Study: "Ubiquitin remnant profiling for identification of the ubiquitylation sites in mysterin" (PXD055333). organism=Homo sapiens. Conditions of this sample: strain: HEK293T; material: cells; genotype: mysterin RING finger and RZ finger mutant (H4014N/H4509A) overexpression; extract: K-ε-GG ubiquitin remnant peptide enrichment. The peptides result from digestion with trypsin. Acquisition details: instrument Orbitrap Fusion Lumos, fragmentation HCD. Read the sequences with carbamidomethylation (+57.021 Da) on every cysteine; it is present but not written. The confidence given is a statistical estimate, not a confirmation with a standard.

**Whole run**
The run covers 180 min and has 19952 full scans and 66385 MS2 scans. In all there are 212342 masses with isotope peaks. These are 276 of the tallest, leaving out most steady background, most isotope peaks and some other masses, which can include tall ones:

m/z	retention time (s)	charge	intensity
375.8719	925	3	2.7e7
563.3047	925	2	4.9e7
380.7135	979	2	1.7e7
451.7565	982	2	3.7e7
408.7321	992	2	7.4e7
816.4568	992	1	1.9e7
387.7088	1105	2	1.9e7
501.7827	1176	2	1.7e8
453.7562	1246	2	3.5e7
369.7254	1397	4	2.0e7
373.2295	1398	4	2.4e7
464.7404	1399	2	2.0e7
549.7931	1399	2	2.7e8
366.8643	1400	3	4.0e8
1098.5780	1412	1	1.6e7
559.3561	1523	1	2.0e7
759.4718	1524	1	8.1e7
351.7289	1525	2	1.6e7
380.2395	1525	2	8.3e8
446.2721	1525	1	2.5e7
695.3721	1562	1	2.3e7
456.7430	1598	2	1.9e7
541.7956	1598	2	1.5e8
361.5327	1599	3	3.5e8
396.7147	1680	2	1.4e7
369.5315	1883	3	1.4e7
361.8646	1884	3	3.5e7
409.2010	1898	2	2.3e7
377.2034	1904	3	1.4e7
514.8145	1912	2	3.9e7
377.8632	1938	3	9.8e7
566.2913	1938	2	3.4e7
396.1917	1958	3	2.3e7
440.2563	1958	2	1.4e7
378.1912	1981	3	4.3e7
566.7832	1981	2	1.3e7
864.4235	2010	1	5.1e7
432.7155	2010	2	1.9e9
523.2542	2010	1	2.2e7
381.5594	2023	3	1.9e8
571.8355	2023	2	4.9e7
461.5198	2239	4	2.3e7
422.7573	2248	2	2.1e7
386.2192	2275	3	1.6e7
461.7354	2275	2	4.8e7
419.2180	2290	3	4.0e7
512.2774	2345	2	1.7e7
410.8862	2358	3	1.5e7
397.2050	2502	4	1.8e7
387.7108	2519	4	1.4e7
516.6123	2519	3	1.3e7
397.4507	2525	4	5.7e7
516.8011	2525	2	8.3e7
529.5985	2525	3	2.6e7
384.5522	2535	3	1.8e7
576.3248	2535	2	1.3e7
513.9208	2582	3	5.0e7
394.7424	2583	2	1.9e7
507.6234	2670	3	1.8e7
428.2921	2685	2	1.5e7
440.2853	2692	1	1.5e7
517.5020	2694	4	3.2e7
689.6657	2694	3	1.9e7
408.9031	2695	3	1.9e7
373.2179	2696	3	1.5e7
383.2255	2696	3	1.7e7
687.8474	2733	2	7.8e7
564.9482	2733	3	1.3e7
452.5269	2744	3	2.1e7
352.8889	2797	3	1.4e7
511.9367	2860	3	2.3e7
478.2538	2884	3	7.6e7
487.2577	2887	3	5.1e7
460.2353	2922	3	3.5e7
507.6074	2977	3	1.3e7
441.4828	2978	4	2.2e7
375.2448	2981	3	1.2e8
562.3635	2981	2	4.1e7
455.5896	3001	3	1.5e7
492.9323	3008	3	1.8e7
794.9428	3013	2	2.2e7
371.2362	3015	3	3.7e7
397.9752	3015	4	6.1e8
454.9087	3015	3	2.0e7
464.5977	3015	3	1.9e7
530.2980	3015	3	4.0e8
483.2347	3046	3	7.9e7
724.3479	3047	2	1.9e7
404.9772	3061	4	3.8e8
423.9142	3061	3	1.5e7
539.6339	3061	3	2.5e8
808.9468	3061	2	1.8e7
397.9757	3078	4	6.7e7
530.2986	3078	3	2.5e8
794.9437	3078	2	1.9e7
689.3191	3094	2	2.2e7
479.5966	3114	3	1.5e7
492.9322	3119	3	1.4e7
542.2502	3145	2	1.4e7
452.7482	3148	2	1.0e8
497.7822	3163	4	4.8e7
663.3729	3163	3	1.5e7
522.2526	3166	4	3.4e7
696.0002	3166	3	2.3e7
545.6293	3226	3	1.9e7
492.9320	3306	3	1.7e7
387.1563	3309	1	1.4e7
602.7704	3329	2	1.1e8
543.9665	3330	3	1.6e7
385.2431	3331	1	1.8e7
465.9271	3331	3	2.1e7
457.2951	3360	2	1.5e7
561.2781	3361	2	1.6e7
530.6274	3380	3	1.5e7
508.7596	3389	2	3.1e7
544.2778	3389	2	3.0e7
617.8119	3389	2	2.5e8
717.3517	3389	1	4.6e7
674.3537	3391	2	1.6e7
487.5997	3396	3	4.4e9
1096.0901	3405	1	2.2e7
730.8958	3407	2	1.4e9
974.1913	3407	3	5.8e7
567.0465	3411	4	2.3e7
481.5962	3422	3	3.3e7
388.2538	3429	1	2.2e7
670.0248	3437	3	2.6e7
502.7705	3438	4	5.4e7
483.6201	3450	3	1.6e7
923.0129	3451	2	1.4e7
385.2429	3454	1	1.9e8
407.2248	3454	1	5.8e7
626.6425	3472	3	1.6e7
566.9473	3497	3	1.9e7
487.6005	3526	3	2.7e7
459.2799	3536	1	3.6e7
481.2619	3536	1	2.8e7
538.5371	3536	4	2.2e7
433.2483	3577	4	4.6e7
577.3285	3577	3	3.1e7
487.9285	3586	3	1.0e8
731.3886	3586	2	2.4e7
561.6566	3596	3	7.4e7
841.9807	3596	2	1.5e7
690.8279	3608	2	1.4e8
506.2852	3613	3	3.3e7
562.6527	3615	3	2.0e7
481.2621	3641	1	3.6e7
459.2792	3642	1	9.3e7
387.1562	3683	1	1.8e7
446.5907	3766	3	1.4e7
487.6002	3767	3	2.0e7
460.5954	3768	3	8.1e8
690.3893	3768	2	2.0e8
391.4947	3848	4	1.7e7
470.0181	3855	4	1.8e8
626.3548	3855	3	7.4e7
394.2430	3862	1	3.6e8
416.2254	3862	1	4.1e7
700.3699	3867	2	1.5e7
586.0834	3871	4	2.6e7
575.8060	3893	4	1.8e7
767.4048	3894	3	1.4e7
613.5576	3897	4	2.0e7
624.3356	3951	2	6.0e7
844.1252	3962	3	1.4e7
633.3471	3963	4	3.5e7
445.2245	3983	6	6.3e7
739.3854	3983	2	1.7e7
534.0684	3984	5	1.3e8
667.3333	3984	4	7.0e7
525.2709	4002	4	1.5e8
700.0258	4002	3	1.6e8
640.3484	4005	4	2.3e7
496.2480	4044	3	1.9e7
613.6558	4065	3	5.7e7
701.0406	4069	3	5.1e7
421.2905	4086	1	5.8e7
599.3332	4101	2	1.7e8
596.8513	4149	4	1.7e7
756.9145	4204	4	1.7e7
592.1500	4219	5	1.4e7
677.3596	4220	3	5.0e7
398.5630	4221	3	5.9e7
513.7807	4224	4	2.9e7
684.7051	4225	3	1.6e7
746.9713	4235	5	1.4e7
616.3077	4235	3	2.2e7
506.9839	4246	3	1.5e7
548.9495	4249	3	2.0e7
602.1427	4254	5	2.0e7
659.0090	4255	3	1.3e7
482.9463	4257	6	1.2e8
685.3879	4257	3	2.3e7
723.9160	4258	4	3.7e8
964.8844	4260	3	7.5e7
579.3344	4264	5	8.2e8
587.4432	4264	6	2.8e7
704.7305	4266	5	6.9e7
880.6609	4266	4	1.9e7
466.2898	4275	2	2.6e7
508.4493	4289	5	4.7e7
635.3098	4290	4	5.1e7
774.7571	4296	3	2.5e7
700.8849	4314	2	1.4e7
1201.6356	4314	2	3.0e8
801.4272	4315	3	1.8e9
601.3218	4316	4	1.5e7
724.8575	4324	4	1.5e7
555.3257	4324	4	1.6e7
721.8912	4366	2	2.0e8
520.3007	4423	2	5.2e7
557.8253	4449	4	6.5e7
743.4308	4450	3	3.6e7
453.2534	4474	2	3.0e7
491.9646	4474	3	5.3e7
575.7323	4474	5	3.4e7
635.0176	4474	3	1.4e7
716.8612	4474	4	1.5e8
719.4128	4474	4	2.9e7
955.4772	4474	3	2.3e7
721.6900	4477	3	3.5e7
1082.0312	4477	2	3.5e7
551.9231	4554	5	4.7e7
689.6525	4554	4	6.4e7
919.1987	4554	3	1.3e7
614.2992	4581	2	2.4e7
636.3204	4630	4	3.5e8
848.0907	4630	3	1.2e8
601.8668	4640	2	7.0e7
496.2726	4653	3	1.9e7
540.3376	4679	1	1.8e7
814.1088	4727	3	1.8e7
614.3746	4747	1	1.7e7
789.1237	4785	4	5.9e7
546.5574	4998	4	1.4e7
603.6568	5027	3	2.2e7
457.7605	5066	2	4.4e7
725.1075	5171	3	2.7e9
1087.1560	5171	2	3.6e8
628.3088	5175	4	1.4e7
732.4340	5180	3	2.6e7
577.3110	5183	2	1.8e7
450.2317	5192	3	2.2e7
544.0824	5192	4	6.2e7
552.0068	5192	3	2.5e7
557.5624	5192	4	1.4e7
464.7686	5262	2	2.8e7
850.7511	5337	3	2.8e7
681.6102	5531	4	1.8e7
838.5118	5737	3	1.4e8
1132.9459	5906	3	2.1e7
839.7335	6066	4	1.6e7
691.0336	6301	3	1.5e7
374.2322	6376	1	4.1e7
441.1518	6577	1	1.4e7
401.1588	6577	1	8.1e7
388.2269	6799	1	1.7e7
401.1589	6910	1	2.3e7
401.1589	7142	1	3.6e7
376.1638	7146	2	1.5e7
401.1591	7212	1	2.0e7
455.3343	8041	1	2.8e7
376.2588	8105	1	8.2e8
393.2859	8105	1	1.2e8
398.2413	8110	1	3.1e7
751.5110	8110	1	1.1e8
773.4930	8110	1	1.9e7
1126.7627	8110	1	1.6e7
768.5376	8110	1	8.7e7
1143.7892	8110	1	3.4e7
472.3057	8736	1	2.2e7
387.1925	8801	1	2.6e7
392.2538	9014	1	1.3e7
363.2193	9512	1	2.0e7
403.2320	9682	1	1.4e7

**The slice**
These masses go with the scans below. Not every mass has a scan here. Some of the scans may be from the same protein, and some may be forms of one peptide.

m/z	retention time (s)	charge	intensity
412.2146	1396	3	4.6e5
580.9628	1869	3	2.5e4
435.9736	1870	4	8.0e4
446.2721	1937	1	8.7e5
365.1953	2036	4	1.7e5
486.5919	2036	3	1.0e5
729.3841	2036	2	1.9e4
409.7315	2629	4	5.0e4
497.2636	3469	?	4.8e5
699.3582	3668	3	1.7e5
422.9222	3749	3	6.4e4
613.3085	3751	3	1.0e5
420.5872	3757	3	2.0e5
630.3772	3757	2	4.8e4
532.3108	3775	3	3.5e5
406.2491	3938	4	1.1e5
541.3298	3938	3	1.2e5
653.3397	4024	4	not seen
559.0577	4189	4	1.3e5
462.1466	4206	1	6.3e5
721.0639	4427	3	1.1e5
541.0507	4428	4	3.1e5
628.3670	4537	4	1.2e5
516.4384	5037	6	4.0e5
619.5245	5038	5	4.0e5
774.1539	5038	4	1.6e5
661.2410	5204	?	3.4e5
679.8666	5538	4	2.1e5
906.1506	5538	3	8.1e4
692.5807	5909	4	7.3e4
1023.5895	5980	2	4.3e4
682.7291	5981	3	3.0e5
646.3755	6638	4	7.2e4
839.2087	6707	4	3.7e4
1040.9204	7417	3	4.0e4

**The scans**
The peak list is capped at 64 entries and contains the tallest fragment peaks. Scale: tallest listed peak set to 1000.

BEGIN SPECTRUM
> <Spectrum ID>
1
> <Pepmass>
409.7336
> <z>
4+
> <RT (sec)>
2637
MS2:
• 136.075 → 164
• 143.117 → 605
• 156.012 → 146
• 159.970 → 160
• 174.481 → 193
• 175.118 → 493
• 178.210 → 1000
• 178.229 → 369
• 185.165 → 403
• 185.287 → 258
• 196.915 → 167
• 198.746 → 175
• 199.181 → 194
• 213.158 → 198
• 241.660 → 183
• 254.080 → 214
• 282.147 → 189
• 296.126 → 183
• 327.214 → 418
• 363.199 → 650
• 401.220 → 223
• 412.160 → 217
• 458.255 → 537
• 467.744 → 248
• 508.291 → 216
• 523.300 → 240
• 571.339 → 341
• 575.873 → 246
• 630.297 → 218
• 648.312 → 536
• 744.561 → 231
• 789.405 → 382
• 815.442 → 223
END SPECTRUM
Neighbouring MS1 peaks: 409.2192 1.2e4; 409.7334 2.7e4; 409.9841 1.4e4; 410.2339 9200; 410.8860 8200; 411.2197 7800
Peptide matches:
* RAVMLLHTHTITSR (probable, 90%)
Interpreted peaks:
175.118,y1
363.199,y3
815.442,y7
327.214,b3
458.255,b4
571.339,b5
467.744,y8-H2O++

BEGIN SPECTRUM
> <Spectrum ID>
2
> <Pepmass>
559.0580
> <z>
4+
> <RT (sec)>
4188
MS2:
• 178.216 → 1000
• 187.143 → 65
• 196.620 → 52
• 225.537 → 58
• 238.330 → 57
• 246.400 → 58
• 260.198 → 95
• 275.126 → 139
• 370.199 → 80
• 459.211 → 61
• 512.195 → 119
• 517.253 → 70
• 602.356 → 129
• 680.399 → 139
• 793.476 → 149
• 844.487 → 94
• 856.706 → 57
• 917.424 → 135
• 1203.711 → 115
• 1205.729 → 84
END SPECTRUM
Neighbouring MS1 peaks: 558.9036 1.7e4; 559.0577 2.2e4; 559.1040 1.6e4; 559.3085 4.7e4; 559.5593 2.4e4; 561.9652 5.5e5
Peptide matches:
* HHIETGGGQLPAK(+114.04)LSSLFVK (probable, 90%)
Interpreted peaks:
680.399,y6
793.476,y7
1203.711,y10
602.356,y10++
275.126,b2
517.253,b4
917.424,b9
459.211,b9++
370.199,b3-H2O

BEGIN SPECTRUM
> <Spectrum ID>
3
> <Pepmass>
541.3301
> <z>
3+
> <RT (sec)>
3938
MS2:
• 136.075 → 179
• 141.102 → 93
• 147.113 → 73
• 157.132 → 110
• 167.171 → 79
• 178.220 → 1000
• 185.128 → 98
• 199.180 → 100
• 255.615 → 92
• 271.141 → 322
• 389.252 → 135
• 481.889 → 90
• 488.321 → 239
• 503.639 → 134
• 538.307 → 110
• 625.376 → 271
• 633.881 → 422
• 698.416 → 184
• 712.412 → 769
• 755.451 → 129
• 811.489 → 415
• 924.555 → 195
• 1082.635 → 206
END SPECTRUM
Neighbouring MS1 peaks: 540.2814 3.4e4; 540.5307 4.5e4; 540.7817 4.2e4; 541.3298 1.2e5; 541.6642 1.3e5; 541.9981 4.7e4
Peptide matches:
* LK(+114.04)ALGTLVSHVTLR (secure, 99%)
Interpreted peaks:
389.252,y3
488.321,y4
625.376,y5
712.412,y6
924.555,y8
1082.635,y10
633.881,y12++
503.639,y13+++
698.416,b6
811.489,parent++
157.132,internal AL-CO
185.128,internal AL

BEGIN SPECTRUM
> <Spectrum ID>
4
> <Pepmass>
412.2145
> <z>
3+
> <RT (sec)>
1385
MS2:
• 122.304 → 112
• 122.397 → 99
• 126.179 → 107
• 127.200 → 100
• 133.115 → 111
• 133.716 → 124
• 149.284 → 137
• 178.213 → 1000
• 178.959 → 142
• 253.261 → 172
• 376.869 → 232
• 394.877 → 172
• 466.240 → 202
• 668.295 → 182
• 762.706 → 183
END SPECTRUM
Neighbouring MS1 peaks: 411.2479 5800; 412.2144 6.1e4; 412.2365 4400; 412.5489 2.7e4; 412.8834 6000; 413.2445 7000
Peptide matches:
* RPK(+114.04)ASDYQR (probable, 90%)
Interpreted peaks:
466.240,y3
668.295,y5

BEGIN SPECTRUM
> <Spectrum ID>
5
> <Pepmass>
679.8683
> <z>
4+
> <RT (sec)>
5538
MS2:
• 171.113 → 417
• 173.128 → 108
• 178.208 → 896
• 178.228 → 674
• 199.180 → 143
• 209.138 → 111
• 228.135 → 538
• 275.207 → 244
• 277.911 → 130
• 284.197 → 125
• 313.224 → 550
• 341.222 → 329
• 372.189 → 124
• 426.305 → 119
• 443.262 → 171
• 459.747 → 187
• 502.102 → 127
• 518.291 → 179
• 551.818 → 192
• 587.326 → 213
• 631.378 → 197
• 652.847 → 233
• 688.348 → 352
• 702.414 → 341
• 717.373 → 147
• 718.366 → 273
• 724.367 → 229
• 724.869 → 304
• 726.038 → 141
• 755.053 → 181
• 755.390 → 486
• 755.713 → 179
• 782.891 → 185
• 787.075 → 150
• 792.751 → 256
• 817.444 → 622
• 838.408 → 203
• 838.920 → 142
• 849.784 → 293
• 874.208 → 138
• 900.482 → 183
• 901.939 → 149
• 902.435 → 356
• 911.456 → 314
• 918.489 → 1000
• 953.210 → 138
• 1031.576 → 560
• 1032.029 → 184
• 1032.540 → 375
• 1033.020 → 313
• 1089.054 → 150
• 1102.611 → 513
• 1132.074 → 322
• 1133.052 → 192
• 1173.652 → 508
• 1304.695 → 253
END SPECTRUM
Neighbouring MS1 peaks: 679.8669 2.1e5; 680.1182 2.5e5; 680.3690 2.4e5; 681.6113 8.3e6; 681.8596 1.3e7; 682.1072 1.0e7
Peptide matches:
* GLGILSLK(+114.04)QQEMMAALTDAIQDKK (secure, 99%)
Interpreted peaks:
275.207,y2
518.291,y4
631.378,y5
702.414,y6
817.444,y7
918.489,y8
459.747,y8++
1031.576,y9
1102.611,y10
1173.652,y11
587.326,y11++
1304.695,y12
652.847,y12++
718.366,y13++
782.891,y14++
1032.029,y17++
688.348,y17+++
726.038,y18+++
1132.074,y19++
755.053,y19+++
792.751,y20+++
171.113,b2
228.135,b3
341.222,b4
900.482,y8-H2O
838.408,y15-NH3++
901.939,y16-H2O++
902.435,y16-NH3++
313.224,a4
284.197,internal LGI
372.189,internal QDK
443.262,internal SLK(+114.04)

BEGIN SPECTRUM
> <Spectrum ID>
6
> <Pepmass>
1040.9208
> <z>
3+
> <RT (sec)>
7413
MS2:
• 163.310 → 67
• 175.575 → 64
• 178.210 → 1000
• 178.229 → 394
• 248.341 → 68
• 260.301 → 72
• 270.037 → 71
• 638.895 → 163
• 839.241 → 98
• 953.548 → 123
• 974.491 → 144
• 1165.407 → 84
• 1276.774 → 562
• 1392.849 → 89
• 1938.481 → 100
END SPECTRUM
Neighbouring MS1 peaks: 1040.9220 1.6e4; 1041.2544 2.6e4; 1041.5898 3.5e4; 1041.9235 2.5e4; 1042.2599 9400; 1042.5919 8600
Peptide matches:
* NPSGLTQYIPVLVDSFLPLLK(+114.04)SPLAAPR (uncertain, 60%)
Interpreted peaks:
953.548,y8
1276.774,y11
638.895,y11++
974.491,b9

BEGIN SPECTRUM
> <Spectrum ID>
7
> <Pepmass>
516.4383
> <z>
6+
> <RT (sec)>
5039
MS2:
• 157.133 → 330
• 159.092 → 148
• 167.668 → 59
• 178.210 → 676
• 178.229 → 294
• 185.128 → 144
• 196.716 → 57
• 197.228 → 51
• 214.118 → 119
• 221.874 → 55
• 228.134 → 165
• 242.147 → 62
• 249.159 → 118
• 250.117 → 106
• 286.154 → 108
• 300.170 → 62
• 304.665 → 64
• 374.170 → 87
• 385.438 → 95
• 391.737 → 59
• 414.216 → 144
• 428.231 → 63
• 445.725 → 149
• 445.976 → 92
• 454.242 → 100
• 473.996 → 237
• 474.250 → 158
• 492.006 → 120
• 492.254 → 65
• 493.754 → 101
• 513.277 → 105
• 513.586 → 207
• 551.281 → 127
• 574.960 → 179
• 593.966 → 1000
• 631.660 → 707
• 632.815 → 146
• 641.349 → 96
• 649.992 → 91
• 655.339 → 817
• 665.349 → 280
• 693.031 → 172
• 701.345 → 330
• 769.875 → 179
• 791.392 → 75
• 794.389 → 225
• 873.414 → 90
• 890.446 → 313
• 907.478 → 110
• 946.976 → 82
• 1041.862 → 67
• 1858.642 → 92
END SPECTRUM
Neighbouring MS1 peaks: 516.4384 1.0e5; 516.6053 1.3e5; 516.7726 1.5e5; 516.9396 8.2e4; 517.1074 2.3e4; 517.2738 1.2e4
Peptide matches:
* GAVWLNVNYLALGALHHYGHLEGPHQAR (secure, 99%)
Interpreted peaks:
304.665,y5++
665.349,y6
794.389,y7
907.478,y8
454.242,y8++
551.281,y10++
632.815,y11++
701.345,y12++
769.875,y13++
513.586,y13+++
574.960,y15+++
890.446,y16++
593.966,y16+++
946.976,y17++
631.660,y17+++
655.339,y18+++
693.031,y19+++
228.134,b3
414.216,b4
641.349,b6
445.725,y8-NH3++
157.133,internal LA-CO
185.128,internal LA
214.118,internal NV
286.154,internal VW
300.170,internal WL
159.092,W immonium

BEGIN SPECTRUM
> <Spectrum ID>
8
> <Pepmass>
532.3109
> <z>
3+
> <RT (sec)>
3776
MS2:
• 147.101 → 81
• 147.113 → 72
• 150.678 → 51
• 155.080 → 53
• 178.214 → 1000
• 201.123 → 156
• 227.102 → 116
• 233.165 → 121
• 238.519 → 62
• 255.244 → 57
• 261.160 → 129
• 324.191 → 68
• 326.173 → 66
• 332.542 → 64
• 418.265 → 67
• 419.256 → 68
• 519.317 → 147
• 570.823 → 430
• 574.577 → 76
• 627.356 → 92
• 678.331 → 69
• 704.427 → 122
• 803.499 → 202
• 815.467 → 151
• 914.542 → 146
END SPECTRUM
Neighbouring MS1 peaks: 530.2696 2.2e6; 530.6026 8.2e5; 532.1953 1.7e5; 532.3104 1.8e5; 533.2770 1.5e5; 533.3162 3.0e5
Peptide matches:
* EVLLPEVGAK(+114.04)GQLK (uncertain, 60%)
* EVLLPEVGAKGQLK(+114.04) (outside chance, 30%)
Positional isomers that this scan does not fully resolve.
Interpreted peaks (top candidate):
147.113,y1
815.467,y7
914.542,y8
570.823,y10++
324.191,b3-H2O
201.123,a2
326.173,internal PEV

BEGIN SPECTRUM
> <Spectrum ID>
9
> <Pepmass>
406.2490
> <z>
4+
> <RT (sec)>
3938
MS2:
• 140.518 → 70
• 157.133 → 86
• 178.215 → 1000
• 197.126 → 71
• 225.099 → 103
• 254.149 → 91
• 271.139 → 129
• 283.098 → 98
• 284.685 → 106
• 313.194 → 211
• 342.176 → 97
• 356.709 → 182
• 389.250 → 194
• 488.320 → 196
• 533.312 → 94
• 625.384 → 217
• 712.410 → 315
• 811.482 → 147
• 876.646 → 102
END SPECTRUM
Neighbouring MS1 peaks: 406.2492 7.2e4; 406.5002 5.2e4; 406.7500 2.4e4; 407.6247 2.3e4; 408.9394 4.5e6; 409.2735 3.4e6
The same neutral mass as scan 3, at another charge and at about the same time. Recurring here: that scan's y3, y4, y5 and y6.
Peptide matches:
* LK(+114.04)ALGTLVSHVTLR (probable, 90%)
Interpreted peaks:
389.250,y3
488.320,y4
625.384,y5
313.194,y5++
712.410,y6
356.709,y6++
811.482,y7
533.312,y10-NH3++
225.099,internal SH

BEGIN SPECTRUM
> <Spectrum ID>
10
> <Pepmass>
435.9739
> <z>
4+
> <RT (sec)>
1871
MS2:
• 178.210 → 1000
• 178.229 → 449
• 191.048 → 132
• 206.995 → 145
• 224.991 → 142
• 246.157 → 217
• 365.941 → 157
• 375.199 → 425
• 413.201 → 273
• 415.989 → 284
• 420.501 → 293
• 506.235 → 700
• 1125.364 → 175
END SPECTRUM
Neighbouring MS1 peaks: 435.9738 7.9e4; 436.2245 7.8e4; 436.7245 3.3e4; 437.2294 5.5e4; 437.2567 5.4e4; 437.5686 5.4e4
Peptide matches:
* RSASASHQADIK(+114.04)EAR (probable, 90%)
Interpreted peaks:
246.157,y2
375.199,y3
413.201,b8++
506.235,b10++

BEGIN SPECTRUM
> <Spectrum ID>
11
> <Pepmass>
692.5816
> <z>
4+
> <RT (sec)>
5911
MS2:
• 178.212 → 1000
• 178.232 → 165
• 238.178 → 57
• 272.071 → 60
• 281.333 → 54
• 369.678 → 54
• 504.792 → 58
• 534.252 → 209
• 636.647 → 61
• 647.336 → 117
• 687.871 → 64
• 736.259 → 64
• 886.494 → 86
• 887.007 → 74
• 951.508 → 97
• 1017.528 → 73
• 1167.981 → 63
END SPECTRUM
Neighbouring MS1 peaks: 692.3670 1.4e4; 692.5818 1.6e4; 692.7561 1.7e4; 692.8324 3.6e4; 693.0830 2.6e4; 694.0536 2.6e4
Peptide matches:
* QCSDSSAMESLTK(+114.04)HLFAILGGSEGK (uncertain, 60%)
Interpreted peaks:
534.252,y6
647.336,y7
886.494,y16++
736.259,b7
272.071,b2-NH3

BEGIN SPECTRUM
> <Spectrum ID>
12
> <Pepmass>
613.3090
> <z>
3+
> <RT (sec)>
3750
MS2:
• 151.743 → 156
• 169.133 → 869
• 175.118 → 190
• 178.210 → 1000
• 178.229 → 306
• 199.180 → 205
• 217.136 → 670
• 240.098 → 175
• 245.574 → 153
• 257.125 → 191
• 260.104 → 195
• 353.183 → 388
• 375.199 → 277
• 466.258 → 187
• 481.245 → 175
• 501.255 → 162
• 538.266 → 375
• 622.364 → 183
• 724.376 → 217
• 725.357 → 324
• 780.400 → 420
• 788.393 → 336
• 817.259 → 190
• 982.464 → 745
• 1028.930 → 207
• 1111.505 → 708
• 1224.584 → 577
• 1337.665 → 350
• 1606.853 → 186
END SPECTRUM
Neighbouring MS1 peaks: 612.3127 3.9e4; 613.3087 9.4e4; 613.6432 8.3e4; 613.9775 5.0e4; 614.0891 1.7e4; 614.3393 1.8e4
Peptide matches:
* LMQQLLESDK(+114.04)YAER (secure, 99%)
Interpreted peaks:
175.118,y1
375.199,y3
538.266,y4
780.400,y5
982.464,y7
1111.505,y8
1224.584,y9
1337.665,y10
501.255,b4
724.376,y11-H2O++
788.393,y12-H2O++
217.136,a2
257.125,internal QQ
260.104,internal MQ

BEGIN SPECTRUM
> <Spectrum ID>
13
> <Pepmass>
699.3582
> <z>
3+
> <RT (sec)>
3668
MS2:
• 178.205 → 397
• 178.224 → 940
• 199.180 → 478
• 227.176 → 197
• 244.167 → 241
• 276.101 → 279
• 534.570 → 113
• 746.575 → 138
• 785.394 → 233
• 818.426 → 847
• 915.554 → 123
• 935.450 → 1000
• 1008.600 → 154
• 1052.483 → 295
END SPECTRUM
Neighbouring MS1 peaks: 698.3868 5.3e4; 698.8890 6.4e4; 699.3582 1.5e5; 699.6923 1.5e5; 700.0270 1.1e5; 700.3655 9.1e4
Peptide matches:
* LIGNESK(+114.04)GEHVPGFCLPK (uncertain, 60%)
Interpreted peaks:
244.167,y2
818.426,y7
785.394,y13++
935.450,y16++
227.176,b2
199.180,a2

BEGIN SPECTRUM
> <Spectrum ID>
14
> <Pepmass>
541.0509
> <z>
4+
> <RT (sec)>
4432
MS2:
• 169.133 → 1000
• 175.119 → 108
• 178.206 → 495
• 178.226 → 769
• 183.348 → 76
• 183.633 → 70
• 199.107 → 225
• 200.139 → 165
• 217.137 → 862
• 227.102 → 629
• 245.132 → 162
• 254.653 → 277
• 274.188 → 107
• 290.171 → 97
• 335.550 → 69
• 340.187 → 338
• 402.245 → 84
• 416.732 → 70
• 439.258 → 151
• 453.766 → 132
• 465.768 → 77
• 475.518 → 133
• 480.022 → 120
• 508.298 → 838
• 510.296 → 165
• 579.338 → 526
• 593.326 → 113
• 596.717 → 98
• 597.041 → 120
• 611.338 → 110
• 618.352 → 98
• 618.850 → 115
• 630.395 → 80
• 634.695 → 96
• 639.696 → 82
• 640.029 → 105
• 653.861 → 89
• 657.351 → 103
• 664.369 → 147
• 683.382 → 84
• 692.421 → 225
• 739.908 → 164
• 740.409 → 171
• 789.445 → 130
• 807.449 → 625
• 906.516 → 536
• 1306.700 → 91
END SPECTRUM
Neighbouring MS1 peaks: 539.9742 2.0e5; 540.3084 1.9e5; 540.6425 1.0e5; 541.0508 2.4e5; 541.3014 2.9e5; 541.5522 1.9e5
Peptide matches:
* LMPEIVATASK(+114.04)VDIAPHVR (secure, 99%)
Interpreted peaks:
175.119,y1
274.188,y2
508.298,y4
254.653,y4++
579.338,y5
290.171,y5++
692.421,y6
807.449,y7
906.516,y8
453.766,y8++
618.352,y10++
653.861,y11++
739.908,y13++
789.445,y14++
639.696,y17+++
480.022,y17++++
245.132,b2
683.382,b6
217.137,a2
199.107,internal PE-CO
227.102,internal PE
340.187,internal PEI
439.258,internal PEIV
510.296,internal PEIVA
611.338,internal PEIVAT
618.850,y10++ M+1
640.029,y17+++ M+1
740.409,y13++ M+1

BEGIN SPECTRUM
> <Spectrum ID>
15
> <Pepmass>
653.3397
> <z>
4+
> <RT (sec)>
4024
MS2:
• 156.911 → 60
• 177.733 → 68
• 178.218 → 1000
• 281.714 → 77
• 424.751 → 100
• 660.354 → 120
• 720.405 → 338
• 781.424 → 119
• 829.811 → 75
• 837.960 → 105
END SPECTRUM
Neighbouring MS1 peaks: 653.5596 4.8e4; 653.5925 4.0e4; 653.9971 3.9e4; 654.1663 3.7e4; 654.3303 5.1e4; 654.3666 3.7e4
Peptide matches:
* YKDGTELELK(+114.04)ENDIKPLTSFR (favoured, 80%)
* YK(+114.04)DGTELELKENDIKPLTSFR (outside chance, 5%)
Positional isomers that this scan does not fully resolve.
Interpreted peaks (top candidate):
720.405,y6
424.751,y7++
660.354,y11++
781.424,y12++
837.960,y13++

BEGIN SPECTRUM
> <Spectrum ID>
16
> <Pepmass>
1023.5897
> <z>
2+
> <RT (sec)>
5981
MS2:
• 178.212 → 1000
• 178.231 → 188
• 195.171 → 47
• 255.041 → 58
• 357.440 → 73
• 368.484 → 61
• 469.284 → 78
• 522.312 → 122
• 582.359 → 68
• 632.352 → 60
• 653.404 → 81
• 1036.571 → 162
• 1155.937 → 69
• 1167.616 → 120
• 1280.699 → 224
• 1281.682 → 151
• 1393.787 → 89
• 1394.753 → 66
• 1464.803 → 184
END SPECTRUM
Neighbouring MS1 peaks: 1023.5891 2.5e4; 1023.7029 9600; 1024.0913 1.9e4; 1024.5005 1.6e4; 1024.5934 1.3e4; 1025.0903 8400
Peptide matches:
* IVQQIAILMGCAILPHLR (probable, 90%)
Interpreted peaks:
522.312,y4
1036.571,y9
1167.616,y10
1280.699,y11
1393.787,y12
1464.803,y13
469.284,b4
582.359,b5
653.404,b6
1281.682,b12-NH3
1394.753,b13-NH3

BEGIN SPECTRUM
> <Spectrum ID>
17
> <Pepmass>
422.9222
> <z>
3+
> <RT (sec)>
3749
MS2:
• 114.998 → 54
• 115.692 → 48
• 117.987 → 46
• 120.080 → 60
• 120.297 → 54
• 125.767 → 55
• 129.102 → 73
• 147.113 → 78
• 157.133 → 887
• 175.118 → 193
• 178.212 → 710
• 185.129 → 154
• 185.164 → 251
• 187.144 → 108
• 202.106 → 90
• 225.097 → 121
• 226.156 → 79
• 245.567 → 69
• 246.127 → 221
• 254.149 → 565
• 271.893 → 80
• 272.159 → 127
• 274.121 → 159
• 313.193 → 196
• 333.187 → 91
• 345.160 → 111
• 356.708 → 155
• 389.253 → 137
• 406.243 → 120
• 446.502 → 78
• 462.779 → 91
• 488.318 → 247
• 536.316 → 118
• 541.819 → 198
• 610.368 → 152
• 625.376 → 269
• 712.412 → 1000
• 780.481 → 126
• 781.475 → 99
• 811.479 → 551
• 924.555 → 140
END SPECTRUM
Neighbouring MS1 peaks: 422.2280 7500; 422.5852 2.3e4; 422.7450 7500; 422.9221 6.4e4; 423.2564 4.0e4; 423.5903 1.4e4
Relative to scan 9, this peptide measures about 355.22 Da lighter. Shared peaks include that scan's y3, y4, y5, y5++, y6, y6++ and y7.
Peptide matches:
* ALGTLVSHVTLR (secure, 99%)
Interpreted peaks:
175.118,y1
389.253,y3
488.318,y4
625.376,y5
313.193,y5++
712.412,y6
356.708,y6++
811.479,y7
406.243,y7++
924.555,y8
462.779,y8++
541.819,y10++
185.129,b2
157.133,a2
225.097,internal SH
254.149,internal LGT-H2O
272.159,internal LGT

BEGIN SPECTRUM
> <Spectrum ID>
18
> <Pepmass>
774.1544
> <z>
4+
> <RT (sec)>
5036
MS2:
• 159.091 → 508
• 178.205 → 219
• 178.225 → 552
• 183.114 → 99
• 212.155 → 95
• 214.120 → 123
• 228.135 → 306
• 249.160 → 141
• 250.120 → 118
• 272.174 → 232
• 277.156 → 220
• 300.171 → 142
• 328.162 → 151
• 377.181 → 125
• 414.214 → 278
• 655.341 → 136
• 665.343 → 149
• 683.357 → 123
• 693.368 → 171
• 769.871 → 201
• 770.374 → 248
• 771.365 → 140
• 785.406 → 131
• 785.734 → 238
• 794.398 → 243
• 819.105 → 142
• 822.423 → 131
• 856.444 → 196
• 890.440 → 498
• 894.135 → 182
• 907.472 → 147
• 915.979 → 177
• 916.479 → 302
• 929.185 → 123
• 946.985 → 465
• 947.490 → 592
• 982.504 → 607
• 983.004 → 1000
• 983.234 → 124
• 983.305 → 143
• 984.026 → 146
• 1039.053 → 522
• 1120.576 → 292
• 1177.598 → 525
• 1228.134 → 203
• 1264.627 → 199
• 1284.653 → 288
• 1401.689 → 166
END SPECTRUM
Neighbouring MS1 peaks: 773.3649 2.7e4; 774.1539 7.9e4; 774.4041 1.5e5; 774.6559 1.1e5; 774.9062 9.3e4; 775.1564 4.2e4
The same neutral mass as scan 7, in a different charge state and at about the same time. The peaks in common include that scan's b4, y6, y7, y8, y13++, y16++, y17++ and y18+++.
Peptide matches:
* GAVWLNVNYLALGALHHYGHLEGPHQAR (secure, 99%)
Interpreted peaks:
665.343,y6
794.398,y7
907.472,y8
1264.627,y11
1401.689,y12
769.871,y13++
890.440,y16++
946.985,y17++
982.504,y18++
655.341,y18+++
1039.053,y19++
1120.576,y20++
1177.598,y21++
785.406,y21+++
856.444,y23+++
894.135,y24+++
228.135,b3
414.214,b4
214.120,internal NV
249.160,internal YL-CO
272.174,internal WL-CO
277.156,internal YL
300.171,internal WL
328.162,internal NVN
377.181,internal VNY
159.091,W immonium
770.374,y13++ M+1
785.734,y21+++ M+1
947.490,y17++ M+1
983.004,y18++ M+1

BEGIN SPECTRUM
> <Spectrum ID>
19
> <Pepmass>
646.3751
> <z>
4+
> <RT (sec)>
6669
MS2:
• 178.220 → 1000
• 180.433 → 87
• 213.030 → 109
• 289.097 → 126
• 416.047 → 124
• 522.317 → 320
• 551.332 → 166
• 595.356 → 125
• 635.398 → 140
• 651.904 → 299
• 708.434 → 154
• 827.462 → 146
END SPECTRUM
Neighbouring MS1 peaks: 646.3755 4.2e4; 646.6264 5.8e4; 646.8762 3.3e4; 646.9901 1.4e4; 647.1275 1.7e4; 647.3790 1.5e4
Peptide matches:
* HTGIKIVQQIAILMGCAILPHLR (uncertain, 60%)
Interpreted peaks:
522.317,y4
635.398,y5
595.356,b11++
651.904,b12++
708.434,b13++
551.332,b10-NH3++
289.097,internal GCA

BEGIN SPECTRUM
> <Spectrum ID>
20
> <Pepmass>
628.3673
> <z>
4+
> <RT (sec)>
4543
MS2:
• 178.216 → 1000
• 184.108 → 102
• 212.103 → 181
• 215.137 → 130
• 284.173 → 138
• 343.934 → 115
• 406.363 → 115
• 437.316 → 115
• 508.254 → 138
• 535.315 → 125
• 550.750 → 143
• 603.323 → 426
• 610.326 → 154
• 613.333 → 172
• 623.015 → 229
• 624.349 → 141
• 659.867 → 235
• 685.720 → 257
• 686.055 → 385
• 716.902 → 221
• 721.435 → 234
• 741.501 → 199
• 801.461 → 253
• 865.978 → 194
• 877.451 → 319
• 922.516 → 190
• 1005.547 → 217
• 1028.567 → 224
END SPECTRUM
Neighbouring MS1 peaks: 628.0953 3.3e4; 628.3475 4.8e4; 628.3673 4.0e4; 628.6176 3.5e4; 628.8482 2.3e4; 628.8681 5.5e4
Peptide matches:
* REVEVK(+114.04)LTPLILKPFGNSISR (uncertain, 60%)
Interpreted peaks:
877.451,y8
1005.547,y9
721.435,y13++
613.333,b5
184.108,b3-H2O++

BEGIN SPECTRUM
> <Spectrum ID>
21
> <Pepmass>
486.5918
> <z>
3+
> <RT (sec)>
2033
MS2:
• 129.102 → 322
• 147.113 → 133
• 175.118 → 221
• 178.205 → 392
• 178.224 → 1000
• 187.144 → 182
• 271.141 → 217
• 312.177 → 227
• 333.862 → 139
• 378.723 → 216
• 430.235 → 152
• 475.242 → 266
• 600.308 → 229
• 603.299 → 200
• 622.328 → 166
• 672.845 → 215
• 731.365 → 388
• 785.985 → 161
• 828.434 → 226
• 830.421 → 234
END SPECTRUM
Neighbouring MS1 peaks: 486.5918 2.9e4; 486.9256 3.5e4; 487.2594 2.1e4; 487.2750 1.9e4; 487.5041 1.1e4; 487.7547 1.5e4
Peptide matches:
* LTGNK(+114.04)VQQYHR (secure, 99%)
Interpreted peaks:
175.118,y1
312.177,y2
475.242,y3
603.299,y4
731.365,y5
830.421,y6
622.328,y9++
672.845,y10++
187.144,a2

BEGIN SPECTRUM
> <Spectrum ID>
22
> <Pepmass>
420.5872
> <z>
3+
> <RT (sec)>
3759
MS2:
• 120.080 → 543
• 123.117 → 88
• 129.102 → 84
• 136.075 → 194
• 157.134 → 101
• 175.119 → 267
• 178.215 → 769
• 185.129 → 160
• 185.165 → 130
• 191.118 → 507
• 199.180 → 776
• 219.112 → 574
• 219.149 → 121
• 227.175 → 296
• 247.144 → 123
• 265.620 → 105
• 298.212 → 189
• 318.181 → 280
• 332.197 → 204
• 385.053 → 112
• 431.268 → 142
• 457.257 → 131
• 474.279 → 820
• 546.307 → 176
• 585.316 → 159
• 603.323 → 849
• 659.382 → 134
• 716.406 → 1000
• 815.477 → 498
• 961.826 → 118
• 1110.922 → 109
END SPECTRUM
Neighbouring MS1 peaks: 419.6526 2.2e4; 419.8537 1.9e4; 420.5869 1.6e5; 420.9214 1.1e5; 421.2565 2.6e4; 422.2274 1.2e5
Peptide matches:
* IIAFVLEGK(+114.04)R (secure, 99%)
Interpreted peaks:
175.119,y1
474.279,y3
603.323,y4
716.406,y5
815.477,y6
227.175,b2
298.212,b3
457.257,y3-NH3
585.316,y4-H2O
199.180,a2
157.134,internal IA-CO
185.129,internal IA
191.118,internal AF-CO
219.112,internal AF
219.149,internal FV-CO
247.144,internal FV
318.181,internal AFV
332.197,internal IAF
431.268,internal IAFV
120.080,F immonium

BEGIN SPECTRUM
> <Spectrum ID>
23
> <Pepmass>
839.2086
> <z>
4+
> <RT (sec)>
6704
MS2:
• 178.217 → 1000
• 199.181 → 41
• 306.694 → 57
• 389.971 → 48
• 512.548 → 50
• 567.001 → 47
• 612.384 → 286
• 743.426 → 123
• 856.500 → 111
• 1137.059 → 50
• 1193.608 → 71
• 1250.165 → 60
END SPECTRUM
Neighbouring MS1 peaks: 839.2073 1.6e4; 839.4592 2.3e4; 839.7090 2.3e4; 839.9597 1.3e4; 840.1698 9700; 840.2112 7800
Peptide matches:
* CLQTLLDTK(+114.04)FVHFIDAPSLALIMPIVQR (uncertain, 60%)
Interpreted peaks:
612.384,y5
306.694,y5++
743.426,y6
856.500,y7

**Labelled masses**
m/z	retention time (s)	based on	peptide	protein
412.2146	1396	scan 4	RPK(+114.04)ASDYQR	TGOLN2
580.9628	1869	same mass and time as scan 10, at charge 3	RSASASHQADIK(+114.04)EAR	LBR
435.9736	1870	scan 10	RSASASHQADIK(+114.04)EAR	LBR
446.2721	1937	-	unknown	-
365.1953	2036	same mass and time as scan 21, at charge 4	LTGNK(+114.04)VQQYHR	GCN1
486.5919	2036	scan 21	LTGNK(+114.04)VQQYHR	GCN1
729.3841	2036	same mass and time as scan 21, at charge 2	LTGNK(+114.04)VQQYHR	GCN1
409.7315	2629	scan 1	RAVMLLHTHTITSR	GCN1
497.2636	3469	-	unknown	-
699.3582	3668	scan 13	LIGNESK(+114.04)GEHVPGFCLPK (uncertain)	GCN1, if the peptide is right
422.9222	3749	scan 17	ALGTLVSHVTLR	GCN1
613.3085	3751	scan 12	LMQQLLESDK(+114.04)YAER	GCN1
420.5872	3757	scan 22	IIAFVLEGK(+114.04)R	TGOLN2
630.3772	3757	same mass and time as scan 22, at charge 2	IIAFVLEGK(+114.04)R	TGOLN2
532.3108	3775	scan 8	EVLLPEVGAK(+114.04)GQLK (site uncertain)	MOGS
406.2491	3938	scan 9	LK(+114.04)ALGTLVSHVTLR	GCN1
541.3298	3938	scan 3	LK(+114.04)ALGTLVSHVTLR	GCN1
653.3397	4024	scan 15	YKDGTELELK(+114.04)ENDIKPLTSFR (site uncertain)	LBR
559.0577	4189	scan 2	HHIETGGGQLPAK(+114.04)LSSLFVK	GCN1
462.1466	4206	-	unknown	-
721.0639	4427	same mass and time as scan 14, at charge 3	LMPEIVATASK(+114.04)VDIAPHVR	GCN1
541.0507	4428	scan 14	LMPEIVATASK(+114.04)VDIAPHVR	GCN1
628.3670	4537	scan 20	REVEVK(+114.04)LTPLILKPFGNSISR (uncertain)	LBR, if the peptide is right
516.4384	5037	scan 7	GAVWLNVNYLALGALHHYGHLEGPHQAR	MOGS
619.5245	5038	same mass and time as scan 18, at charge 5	GAVWLNVNYLALGALHHYGHLEGPHQAR	MOGS
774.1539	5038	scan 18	GAVWLNVNYLALGALHHYGHLEGPHQAR	MOGS
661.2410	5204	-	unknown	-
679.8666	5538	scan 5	GLGILSLK(+114.04)QQEMMAALTDAIQDKK	GCN1
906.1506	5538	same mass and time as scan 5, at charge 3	GLGILSLK(+114.04)QQEMMAALTDAIQDKK	GCN1
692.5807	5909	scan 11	QCSDSSAMESLTK(+114.04)HLFAILGGSEGK (uncertain)	GCN1, if the peptide is right
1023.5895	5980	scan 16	IVQQIAILMGCAILPHLR	SF3B1
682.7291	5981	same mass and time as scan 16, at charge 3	IVQQIAILMGCAILPHLR	SF3B1
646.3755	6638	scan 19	HTGIKIVQQIAILMGCAILPHLR (uncertain)	SF3B1, if the peptide is right
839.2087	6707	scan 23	CLQTLLDTK(+114.04)FVHFIDAPSLALIMPIVQR (uncertain)	GCN1, if the peptide is right
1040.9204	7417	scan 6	NPSGLTQYIPVLVDSFLPLLK(+114.04)SPLAAPR (uncertain)	GCN1, if the peptide is right

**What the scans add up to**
- Scans 1, 2, 3, 5, 9, 12, 14, 17 and 21: 8 peptides of Stalled ribosome sensor GCN1 (GCN1, Q92616). These scans cover residues 557-567, 913-926, 949-962, 1381-1394, 1407-1430, 1735-1753 and 2538-2557 of its 2671 residues. Scans 6, 11, 13 and 23 may belong here too.
- Scans 4 and 22: 2 peptides of Trans-Golgi network integral membrane protein 2 (TGOLN2, O43493). These scans cover residues 409-418 and 424-432 of its 437 residues.
- Scans 7, 8 and 18: 2 peptides of Mannosyl-oligosaccharide glucosidase (MOGS, Q13724). These scans cover residues 215-228 and 752-779 of its 837 residues.
- Scans 10 and 15: 2 peptides of Delta(14)-sterol reductase LBR (LBR, Q14739). These scans cover residues 41-61 and 96-110 of its 615 residues. Scan 20 may belong here too.